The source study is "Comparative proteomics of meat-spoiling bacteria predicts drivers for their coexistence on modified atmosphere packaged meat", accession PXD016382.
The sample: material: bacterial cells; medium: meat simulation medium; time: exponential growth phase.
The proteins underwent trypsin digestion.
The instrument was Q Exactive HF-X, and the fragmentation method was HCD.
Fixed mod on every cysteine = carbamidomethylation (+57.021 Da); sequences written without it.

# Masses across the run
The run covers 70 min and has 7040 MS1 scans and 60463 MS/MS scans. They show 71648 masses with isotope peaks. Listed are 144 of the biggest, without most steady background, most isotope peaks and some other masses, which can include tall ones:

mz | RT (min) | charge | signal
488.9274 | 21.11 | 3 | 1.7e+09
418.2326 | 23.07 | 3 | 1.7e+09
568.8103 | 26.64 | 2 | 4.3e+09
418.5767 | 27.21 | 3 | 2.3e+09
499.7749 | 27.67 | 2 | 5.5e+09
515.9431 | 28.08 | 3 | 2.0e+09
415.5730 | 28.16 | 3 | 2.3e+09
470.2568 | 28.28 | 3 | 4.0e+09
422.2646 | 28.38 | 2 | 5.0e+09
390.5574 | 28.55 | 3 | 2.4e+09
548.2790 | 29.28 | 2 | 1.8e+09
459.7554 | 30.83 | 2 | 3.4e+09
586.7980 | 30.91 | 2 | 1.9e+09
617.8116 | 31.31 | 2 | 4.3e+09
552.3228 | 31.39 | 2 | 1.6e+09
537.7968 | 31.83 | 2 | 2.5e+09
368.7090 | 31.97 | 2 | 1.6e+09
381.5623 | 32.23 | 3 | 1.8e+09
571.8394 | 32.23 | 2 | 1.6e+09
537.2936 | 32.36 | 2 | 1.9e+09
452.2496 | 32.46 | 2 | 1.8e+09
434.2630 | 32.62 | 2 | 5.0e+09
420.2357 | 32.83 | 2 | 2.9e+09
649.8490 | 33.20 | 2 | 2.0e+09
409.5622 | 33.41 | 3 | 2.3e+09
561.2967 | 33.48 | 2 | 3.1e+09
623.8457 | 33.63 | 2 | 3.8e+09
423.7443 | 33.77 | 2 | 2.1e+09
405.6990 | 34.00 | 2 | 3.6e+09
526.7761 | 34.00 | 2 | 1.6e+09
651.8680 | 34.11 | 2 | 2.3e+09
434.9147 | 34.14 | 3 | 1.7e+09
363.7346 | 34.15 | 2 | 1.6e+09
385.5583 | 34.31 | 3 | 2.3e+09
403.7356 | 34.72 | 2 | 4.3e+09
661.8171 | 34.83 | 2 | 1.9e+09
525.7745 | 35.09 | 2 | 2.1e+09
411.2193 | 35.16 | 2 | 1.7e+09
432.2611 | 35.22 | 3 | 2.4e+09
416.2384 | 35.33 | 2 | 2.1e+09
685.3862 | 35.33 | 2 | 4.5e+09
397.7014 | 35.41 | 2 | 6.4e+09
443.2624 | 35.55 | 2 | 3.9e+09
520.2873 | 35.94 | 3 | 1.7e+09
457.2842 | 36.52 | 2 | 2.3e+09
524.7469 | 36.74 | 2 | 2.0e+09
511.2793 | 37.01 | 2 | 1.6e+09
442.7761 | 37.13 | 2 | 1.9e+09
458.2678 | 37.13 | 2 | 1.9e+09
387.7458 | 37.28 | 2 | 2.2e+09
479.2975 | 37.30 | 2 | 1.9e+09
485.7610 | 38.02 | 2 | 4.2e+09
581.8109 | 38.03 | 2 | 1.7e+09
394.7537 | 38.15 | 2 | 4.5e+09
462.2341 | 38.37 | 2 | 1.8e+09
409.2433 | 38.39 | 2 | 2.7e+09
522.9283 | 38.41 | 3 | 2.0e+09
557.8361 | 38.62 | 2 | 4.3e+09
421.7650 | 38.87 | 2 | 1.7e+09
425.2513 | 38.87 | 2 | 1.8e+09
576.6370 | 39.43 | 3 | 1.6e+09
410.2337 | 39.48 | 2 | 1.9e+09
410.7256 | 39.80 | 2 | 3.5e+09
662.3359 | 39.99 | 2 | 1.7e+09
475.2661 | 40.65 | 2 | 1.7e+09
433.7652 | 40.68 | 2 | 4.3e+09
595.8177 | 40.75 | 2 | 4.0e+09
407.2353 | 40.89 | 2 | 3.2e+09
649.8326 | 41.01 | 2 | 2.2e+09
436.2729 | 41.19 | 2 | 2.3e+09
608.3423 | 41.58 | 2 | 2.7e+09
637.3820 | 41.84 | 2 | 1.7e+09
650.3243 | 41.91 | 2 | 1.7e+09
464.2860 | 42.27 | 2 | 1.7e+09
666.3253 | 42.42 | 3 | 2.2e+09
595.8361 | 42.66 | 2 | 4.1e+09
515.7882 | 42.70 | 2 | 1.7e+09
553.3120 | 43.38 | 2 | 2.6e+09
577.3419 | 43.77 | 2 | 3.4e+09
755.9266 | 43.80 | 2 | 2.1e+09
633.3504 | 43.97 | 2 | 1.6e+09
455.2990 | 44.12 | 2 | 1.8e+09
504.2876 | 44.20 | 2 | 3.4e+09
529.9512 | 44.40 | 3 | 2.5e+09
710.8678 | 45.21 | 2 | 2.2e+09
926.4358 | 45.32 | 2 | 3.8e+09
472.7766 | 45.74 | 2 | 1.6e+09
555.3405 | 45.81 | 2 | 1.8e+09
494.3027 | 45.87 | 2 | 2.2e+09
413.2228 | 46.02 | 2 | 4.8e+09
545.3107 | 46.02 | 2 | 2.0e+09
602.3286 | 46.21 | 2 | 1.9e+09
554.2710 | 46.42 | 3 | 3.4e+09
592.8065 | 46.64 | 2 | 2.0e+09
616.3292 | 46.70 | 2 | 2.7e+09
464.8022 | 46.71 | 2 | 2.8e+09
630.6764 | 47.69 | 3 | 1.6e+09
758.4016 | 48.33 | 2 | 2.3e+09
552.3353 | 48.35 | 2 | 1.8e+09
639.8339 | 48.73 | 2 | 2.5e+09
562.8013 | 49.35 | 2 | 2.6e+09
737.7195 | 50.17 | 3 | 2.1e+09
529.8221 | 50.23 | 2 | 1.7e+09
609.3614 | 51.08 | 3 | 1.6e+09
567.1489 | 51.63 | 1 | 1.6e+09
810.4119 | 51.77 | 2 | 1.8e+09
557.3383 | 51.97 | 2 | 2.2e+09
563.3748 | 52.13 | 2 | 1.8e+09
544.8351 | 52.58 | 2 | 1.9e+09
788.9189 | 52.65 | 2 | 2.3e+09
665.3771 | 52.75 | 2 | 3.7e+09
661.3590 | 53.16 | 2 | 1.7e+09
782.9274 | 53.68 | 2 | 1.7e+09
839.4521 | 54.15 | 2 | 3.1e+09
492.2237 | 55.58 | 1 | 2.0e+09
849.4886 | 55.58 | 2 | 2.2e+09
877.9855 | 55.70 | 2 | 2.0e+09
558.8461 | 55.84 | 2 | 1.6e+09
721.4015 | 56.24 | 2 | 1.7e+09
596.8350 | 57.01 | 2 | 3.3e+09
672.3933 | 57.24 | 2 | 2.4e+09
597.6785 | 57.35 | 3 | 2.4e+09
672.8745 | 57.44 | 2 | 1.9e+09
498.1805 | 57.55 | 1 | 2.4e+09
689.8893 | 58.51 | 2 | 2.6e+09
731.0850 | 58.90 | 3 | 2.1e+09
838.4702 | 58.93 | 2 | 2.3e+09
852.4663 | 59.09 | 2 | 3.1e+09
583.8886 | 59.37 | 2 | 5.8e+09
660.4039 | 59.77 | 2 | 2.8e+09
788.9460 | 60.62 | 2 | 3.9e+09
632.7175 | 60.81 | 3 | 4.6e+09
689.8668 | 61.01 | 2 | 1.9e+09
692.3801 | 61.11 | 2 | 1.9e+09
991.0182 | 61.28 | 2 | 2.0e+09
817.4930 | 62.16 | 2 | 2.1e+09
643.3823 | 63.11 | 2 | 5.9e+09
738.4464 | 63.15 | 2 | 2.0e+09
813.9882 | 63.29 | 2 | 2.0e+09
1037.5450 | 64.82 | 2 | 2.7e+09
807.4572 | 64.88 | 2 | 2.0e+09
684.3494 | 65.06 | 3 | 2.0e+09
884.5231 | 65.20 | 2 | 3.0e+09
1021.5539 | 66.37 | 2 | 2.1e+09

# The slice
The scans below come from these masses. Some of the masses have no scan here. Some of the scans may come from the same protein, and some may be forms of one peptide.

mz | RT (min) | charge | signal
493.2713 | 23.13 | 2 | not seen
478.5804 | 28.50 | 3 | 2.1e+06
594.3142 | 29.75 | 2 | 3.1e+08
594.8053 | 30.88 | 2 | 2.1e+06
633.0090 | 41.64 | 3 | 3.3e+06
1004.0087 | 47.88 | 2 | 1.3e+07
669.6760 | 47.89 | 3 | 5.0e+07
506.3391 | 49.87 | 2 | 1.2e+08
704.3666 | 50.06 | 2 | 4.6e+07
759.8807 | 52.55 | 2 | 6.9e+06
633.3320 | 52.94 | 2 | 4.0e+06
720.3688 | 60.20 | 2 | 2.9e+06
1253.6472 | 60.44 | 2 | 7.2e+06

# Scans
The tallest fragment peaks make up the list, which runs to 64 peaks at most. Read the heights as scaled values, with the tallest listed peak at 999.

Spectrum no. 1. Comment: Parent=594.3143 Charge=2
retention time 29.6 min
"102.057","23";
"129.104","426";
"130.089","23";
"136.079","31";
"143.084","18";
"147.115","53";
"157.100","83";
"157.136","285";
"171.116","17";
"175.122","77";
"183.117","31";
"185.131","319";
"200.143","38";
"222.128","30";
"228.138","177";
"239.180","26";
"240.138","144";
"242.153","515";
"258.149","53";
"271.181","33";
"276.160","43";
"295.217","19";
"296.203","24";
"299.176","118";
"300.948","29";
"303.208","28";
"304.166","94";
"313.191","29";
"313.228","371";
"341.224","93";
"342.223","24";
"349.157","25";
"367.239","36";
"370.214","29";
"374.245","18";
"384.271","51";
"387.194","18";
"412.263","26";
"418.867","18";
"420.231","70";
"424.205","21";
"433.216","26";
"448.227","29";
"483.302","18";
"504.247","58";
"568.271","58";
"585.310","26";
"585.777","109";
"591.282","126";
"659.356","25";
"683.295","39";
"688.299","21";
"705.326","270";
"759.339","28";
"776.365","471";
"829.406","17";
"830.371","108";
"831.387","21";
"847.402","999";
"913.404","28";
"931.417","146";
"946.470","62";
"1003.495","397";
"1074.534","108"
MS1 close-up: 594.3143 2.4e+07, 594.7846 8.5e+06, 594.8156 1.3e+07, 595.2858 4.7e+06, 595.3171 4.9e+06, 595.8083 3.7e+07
Leading candidate: LAGVAANSAEER, 99%
Fragment matches: 847.402 (y8), 242.153 (b3), 776.365 (y7), 129.104 (int. GV-CO), 1003.495 (y10), 313.228 (a4), 185.131 (b2), 157.136 (a2), 705.326 (y6), 228.138 (int. AGV), 591.282 (y5), 299.176 (int. AGVA), 830.371 (y8-NH3), 1074.534 (y11), 304.166 (y2), 341.224 (b4), 157.100 (int. GV), 175.122 (y1), 946.470 (y9), 504.247 (y4), 759.339 (y7-NH3), 412.263 (b5), 585.310 (prec-H2O++), 102.057 (immonium E), 424.205 (y8++), 688.299 (y6-NH3), 483.302 (b6), 143.084 (int. AA), 171.116 (int. VA)

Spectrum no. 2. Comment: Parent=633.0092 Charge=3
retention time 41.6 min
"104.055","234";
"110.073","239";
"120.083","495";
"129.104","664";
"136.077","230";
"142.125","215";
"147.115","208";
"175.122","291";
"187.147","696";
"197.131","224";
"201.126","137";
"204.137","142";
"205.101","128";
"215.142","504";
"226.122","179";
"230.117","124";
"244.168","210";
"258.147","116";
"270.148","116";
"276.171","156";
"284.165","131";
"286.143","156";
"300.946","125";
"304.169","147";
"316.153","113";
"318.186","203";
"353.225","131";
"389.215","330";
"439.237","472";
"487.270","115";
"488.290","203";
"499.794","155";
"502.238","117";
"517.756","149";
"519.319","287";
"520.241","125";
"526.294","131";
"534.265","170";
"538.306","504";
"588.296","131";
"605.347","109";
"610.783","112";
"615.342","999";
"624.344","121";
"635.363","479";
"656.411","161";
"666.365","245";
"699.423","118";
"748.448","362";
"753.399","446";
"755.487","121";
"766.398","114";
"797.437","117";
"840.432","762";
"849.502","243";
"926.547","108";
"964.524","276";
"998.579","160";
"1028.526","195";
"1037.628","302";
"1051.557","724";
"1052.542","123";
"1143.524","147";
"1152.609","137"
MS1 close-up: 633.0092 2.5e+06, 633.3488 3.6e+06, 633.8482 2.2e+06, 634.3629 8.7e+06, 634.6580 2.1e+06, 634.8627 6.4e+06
Leading candidate: LKEITAVNGMSSQVYTR, 99%
Fragment matches: 840.432 (y7), 538.306 (y4), 439.237 (y3), 753.399 (y6), 175.122 (y1), 666.365 (y5), 104.055 (immonium M), 136.077 (immonium Y), 656.411 (b6), 276.171 (y2), 353.225 (b3-H2O), 755.487 (b7), 926.547 (b9)

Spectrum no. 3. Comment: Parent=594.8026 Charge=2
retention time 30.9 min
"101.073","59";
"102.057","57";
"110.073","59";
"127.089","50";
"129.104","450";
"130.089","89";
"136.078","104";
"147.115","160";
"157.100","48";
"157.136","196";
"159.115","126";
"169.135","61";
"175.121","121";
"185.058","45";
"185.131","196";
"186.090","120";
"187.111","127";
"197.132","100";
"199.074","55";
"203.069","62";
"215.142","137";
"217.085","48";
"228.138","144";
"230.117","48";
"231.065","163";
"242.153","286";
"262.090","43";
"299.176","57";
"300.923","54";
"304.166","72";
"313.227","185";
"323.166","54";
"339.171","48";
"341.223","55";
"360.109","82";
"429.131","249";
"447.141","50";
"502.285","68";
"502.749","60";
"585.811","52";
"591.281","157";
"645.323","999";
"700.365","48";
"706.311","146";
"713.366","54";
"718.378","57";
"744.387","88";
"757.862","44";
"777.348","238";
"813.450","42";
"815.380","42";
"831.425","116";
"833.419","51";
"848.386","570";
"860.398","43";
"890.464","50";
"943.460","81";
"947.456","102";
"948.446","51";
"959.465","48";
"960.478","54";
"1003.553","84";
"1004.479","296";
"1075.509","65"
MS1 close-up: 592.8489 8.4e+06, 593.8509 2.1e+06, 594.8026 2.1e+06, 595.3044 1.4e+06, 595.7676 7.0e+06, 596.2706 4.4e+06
Compared with scan 1, this peptide measures about 0.98 Da heavier. Shared peaks include that scan's b2, b3, b4, y1, y2 and y5. Moved by the same mass: that scan's y6 to 706.311, y7 to 777.348, y8 to 848.386, y9 to 947.456, y10 to 1004.479.
Leading candidate: LAGVAAN[+0.9840]SAEER, 99%
Fragment matches: 848.386 (y8), 1004.479 (y10), 242.153 (b3), 777.348 (y7), 157.136 (a2), 185.131 (b2), 313.227 (a4), 591.281 (y5), 706.311 (y6), 228.138 (int. AGV), 175.121 (y1), 947.456 (y9), 304.166 (y2), 1075.509 (y11), 299.176 (int. AGVA), 102.057 (immonium E), 341.223 (b4)

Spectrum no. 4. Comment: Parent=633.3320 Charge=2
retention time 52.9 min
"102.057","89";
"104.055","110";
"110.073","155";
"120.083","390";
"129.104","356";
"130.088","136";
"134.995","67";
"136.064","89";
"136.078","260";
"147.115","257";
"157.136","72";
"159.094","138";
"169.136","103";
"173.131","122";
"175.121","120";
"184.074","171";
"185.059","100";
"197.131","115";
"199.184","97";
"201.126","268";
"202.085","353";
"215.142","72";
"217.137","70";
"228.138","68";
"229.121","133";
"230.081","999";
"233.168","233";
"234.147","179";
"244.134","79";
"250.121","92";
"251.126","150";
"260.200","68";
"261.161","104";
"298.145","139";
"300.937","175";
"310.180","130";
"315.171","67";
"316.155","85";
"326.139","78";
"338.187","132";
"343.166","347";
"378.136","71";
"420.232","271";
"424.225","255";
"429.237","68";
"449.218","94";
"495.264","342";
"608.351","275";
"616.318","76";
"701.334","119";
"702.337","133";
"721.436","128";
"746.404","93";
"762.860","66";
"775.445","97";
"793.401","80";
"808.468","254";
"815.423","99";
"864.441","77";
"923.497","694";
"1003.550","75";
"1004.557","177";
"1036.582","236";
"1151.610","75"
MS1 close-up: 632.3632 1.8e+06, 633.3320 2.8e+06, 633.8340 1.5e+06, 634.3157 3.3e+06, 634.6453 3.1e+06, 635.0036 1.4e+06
Leading candidate: NDIDSLLANYK, 99%
Fragment matches: 230.081 (b2), 923.497 (y8), 129.104 (y1-H2O), 202.085 (a2), 343.166 (b3), 495.264 (y4), 608.351 (y5), 201.126 (int. SL), 136.078 (immonium Y), 147.115 (y1), 424.225 (y3), 808.468 (y7), 1036.582 (y9), 298.145 (int. IDS-H2O), 130.088 (y1-NH3), 229.121 (int. DI), 310.180 (y2), 721.436 (y6), 173.131 (int. SL-CO), 316.155 (int. IDS), 326.139 (b3-NH3), 1151.610 (y10), 315.171 (a3)

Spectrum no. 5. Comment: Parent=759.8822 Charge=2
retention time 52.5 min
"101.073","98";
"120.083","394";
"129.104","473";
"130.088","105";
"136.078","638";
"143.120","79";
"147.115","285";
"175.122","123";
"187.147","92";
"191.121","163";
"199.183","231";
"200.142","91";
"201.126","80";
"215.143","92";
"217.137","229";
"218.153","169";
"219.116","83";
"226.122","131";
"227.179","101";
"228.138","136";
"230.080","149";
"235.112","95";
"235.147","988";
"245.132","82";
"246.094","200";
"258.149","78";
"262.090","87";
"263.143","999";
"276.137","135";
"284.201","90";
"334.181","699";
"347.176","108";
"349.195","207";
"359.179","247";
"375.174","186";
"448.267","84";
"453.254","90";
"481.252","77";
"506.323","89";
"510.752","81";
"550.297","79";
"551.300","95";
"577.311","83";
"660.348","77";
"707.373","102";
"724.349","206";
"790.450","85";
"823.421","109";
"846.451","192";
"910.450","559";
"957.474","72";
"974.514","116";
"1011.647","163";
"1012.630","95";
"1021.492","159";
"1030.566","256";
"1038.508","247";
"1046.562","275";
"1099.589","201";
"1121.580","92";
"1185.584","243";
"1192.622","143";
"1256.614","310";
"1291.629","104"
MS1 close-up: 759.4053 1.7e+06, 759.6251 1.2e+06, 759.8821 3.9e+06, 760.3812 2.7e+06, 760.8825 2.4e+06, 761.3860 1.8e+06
Leading candidate: VYAFQSVM[+15.9949]EVMAK, 99%
Fragment matches: 263.143 (b2), 235.147 (a2), 334.181 (b3), 136.078 (immonium Y), 910.450 (y8), 129.104 (y1-H2O), 120.083 (immonium F), 1256.614 (y11), 147.115 (y1), 1038.508 (y9), 1185.584 (y10), 349.195 (y3), 724.349 (y6), 846.451 (y8-CH4SO), 218.153 (y2), 191.121 (int. AF-CO), 1021.492 (y9-NH3), 1192.622 (y11-CH4SO), 276.137 (int. FQ), 974.514 (y9-CH4SO), 823.421 (y7), 347.176 (int. AFQ), 130.088 (y1-NH3), 101.073 (immonium Q), 235.112 (int. YA), 1121.580 (y10-CH4SO), 200.142 (y2-H2O), 453.254 (a4), 448.267 (y4), 219.116 (int. AF), 577.311 (y5), 245.132 (b2-H2O), 510.752 (y9-H2O++), 201.126 (y2-NH3), 660.348 (y6-CH4SO), 481.252 (b4)

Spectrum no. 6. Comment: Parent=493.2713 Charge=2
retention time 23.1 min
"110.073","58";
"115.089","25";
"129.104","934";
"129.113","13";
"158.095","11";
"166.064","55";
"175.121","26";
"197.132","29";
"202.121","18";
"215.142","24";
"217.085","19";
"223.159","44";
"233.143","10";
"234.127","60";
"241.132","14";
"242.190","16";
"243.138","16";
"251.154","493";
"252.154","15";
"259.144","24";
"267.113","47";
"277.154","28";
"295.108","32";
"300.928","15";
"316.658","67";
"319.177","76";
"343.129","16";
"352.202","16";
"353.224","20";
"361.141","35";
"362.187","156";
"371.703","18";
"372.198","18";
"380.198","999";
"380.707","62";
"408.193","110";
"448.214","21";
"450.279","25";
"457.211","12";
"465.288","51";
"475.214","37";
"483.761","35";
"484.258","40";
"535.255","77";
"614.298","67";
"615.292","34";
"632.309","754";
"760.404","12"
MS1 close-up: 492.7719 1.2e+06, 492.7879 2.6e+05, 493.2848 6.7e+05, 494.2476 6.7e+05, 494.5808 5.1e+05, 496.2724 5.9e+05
Leading candidate: unknown

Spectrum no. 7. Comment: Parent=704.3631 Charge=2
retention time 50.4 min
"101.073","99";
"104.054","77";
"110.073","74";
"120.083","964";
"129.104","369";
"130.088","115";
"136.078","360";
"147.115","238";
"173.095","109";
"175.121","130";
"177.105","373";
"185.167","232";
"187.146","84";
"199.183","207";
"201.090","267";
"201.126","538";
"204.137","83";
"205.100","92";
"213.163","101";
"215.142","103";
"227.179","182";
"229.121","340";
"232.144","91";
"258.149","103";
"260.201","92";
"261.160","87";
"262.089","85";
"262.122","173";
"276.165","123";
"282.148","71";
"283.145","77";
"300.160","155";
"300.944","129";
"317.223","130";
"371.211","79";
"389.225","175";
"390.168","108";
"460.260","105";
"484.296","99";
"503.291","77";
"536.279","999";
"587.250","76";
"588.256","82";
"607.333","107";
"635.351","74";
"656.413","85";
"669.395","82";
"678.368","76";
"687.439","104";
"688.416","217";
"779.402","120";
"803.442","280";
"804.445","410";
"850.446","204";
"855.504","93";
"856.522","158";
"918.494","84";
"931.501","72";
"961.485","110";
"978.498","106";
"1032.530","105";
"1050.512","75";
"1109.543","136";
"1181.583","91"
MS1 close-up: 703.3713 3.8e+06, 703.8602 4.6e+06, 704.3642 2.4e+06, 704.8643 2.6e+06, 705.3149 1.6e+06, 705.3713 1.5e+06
Leading candidate: DLFNNPAVPYEK at M+1, 85%
Fragment matches: 536.279 (y4), 120.083 (immonium F), 201.126 (a2), 804.445 (y7 iso1), 129.104 (y1-H2O), 136.078 (immonium Y), 229.121 (b2), 803.442 (y7), 147.115 (y1), 130.088 (y1-NH3), 390.168 (int. PYE), 258.149 (y2-H2O), 588.256 (b5-NH3 iso1), 283.145 (int. NPA), 587.250 (b5-NH3), 635.351 (y5)

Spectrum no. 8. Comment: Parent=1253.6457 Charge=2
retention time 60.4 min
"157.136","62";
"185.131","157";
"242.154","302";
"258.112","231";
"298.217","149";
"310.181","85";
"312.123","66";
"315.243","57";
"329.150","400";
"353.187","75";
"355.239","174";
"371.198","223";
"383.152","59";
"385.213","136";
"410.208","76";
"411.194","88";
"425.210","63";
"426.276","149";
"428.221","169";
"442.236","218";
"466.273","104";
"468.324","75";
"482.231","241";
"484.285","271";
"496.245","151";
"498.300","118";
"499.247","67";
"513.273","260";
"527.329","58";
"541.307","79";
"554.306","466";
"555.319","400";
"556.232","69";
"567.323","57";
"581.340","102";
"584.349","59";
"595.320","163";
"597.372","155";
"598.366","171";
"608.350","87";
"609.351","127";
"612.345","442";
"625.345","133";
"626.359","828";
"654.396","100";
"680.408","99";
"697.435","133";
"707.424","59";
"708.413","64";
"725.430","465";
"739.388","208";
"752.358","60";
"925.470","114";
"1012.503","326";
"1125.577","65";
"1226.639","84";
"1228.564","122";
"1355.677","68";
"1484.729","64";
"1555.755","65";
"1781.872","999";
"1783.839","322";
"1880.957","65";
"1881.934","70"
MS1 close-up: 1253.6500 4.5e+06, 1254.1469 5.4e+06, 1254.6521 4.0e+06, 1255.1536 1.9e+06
Leading candidate: ALIQEAVPEAEETISWNAPFYK, 99%
Fragment matches: 1781.872 (y15), 626.359 (b6), 554.306 (y4), 725.430 (b7), 555.319 (b5), 329.150 (int. QEA), 1012.503 (y8), 242.154 (int. IQ), 484.285 (int. LIQE), 258.112 (int. QE), 371.198 (int. IQE), 442.236 (int. IQEA), 739.388 (y6), 355.239 (int. LIQ), 598.366 (a6), 428.221 (int. QEAV), 185.131 (b2), 426.276 (b4), 298.217 (b3), 625.345 (y5), 697.435 (a7), 925.470 (y7), 608.350 (b6-H2O), 310.181 (y2), 1226.639 (y10), 353.187 (int. IQE-H2O), 1881.934 (b17), 556.232 (int. PEAEE), 1355.677 (y11), 1555.755 (y13), 1484.729 (y12), 157.136 (a2), 707.424 (b7-H2O), 527.329 (a5)

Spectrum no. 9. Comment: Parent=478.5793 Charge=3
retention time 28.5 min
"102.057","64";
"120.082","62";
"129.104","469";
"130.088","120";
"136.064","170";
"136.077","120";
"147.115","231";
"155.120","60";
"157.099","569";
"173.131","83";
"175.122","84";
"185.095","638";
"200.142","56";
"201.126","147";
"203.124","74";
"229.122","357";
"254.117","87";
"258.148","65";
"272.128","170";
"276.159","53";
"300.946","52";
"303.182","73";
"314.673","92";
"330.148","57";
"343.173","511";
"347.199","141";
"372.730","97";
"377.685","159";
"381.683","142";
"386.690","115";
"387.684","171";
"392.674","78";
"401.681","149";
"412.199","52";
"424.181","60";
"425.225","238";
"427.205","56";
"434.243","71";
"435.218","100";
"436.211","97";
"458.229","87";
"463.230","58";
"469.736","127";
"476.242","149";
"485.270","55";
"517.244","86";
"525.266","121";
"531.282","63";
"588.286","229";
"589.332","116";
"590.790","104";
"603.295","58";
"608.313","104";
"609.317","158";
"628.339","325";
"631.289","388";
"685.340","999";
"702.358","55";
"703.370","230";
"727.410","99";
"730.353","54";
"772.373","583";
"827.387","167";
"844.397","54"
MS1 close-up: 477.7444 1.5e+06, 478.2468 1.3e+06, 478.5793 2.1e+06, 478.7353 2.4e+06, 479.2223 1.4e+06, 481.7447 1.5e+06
Leading candidate: not identified

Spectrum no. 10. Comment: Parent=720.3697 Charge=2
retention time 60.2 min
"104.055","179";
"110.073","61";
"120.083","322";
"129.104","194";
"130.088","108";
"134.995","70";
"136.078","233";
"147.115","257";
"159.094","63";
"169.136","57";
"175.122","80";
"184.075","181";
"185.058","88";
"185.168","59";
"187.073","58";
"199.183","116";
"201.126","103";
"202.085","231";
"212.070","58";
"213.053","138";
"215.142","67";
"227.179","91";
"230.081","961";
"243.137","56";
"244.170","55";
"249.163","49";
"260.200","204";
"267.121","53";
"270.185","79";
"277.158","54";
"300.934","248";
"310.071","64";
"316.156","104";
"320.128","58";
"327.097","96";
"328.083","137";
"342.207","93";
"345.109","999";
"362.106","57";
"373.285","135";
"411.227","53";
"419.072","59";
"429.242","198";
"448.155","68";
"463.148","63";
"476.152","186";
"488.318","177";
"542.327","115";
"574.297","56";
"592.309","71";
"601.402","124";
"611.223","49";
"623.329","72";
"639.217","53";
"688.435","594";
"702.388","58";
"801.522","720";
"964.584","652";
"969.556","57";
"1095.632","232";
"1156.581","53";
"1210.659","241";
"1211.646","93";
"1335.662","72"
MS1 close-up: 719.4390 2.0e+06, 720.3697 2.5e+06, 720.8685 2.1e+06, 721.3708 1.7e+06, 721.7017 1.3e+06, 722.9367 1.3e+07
Leading candidate: NDDMYLSLDILK, 99%
Fragment matches: 345.109 (b3), 230.081 (b2), 801.522 (y7), 964.584 (y8), 688.435 (y6), 147.115 (y1), 1210.659 (y10), 136.078 (immonium Y), 1095.632 (y9), 202.085 (a2), 260.200 (y2), 429.242 (int. LSLD), 129.104 (y1-H2O), 476.152 (b4), 104.055 (immonium M), 488.318 (y4), 213.053 (b2-NH3), 328.083 (b3-NH3), 373.285 (y3), 601.402 (y5), 199.183 (int. IL-CO), 130.088 (y1-NH3), 316.156 (int. SLD), 201.126 (int. LS), 327.097 (b3-H2O), 342.207 (int. LDI), 227.179 (int. IL), 448.155 (a4), 212.070 (b2-H2O), 362.106 (int. DDM), 277.158 (int. YL), 639.217 (b5), 249.163 (int. YL-CO), 611.223 (a5)

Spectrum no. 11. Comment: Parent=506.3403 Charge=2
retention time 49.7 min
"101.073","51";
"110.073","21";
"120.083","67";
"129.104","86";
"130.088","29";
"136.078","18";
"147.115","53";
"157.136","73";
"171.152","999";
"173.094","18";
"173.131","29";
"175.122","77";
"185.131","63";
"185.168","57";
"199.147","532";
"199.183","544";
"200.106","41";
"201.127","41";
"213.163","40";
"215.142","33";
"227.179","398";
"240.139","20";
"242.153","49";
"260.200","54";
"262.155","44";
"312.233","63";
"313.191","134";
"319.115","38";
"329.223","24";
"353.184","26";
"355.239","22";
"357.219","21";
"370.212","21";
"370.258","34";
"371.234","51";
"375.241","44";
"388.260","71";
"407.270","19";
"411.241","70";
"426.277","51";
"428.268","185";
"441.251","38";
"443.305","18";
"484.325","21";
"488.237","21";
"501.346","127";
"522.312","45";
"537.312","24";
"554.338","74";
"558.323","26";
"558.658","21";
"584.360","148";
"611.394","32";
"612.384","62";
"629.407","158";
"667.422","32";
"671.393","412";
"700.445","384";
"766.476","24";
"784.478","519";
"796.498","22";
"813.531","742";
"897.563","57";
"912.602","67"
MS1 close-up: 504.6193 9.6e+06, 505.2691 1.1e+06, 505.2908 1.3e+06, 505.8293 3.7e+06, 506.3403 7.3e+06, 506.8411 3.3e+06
Leading candidate: VVLAQLQLK, 99%
Fragment matches: 171.152 (a2), 813.531 (y7), 199.147 (b2), 700.445 (y6), 629.407 (y5), 313.191 (int. LAQ), 501.346 (y4), 129.104 (y1-H2O), 157.136 (int. LA-CO), 388.260 (y3), 912.602 (y8), 312.233 (b3), 185.131 (int. LA), 612.384 (y5-NH3), 185.168 (int. VL-CO), 260.200 (y2), 147.115 (y1), 371.234 (y3-NH3), 101.073 (immonium Q), 426.277 (int. LAQL), 242.153 (int. QL), 200.106 (int. AQ), 213.163 (int. VL), 441.251 (int. AQLQ), 130.088 (y1-NH3), 796.498 (y7-NH3), 355.239 (int. LQL), 484.325 (y4-NH3), 370.212 (int. QLQ), 407.270 (y7++)

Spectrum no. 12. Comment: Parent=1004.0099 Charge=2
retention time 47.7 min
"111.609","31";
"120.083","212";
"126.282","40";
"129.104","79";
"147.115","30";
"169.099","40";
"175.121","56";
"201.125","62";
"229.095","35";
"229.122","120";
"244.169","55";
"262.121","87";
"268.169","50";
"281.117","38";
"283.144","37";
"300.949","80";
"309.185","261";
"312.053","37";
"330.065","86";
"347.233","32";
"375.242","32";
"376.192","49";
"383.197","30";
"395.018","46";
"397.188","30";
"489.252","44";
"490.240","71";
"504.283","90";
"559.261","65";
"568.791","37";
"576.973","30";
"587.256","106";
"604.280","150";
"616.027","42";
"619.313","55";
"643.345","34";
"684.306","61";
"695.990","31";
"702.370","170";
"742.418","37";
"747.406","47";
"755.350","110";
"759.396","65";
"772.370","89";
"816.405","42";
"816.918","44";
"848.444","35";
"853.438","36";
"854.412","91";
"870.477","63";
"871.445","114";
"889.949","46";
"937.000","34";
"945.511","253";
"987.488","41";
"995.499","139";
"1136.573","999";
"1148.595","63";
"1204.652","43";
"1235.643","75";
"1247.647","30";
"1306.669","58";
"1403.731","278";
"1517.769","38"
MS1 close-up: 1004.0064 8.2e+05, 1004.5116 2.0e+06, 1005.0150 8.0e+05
Leading candidate: DLFNNPAVPYEKDEVTR, 99%
Fragment matches: 1136.573 (y9), 1403.731 (y12), 120.083 (immonium F), 702.370 (y12++), 604.280 (b5), 995.499 (prec-NH3++), 229.122 (b2), 871.445 (b8), 755.350 (b7-NH3), 587.256 (b5-NH3), 854.412 (b8-NH3), 504.283 (y4), 772.370 (b7), 262.121 (int. FN), 1235.643 (y10), 490.240 (b4), 759.396 (y13++), 201.125 (a2), 684.306 (b6-NH3), 1306.669 (y11), 175.121 (y1), 619.313 (y5), 268.169 (int. PAV), 376.192 (b3), 747.406 (y6), 889.949 (y15++), 489.252 (int. LFNN), 816.405 (y14++), 169.099 (int. PA), 1517.769 (y13), 568.791 (y9++), 283.144 (int. NPA), 853.438 (b8-H2O), 229.095 (int. NN), 375.242 (y3), 397.188 (int. NNPA)

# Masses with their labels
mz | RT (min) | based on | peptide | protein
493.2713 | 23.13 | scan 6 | unlabelled | -
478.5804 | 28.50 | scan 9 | unlabelled | -
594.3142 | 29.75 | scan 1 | LAGVAANSAEER | eutB
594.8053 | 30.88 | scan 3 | LAGVAAN[+0.9840]SAEER | eutB
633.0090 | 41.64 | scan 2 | LKEITAVNGMSSQVYTR | Dihydrofolate reductase (A0A1D2LP81)
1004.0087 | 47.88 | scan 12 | DLFNNPAVPYEKDEVTR | eutB
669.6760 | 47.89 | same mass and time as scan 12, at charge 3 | DLFNNPAVPYEKDEVTR | eutB
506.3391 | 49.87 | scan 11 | VVLAQLQLK | eutB
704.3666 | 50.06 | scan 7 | DLFNNPAVPYEK at M+1 | eutB
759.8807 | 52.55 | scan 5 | VYAFQSVM[+15.9949]EVMAK | eutB
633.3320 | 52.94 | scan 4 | NDIDSLLANYK | Lipoprotein (A0A1D2K100)
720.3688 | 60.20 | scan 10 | NDDMYLSLDILK | Lipoprotein (A0A1D2K100)
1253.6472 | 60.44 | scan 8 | ALIQEAVPEAEETISWNAPFYK | YdhG-like domain-containing protein (A0A291BZT9)

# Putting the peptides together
- Scans 1, 3, 5, 7, 11 and 12: 5 peptides of Ethanolamine ammonia-lyase large subunit (eutB, A0A1D2LK93). These scans cover residues 11-23, 33-44 and 49-74 of its 454 residues.
- Scans 4 and 10: 2 peptides of Lipoprotein (CNY62_07430, A0A1D2K100). These scans cover residues 109-120 and 343-353 of its 372 residues.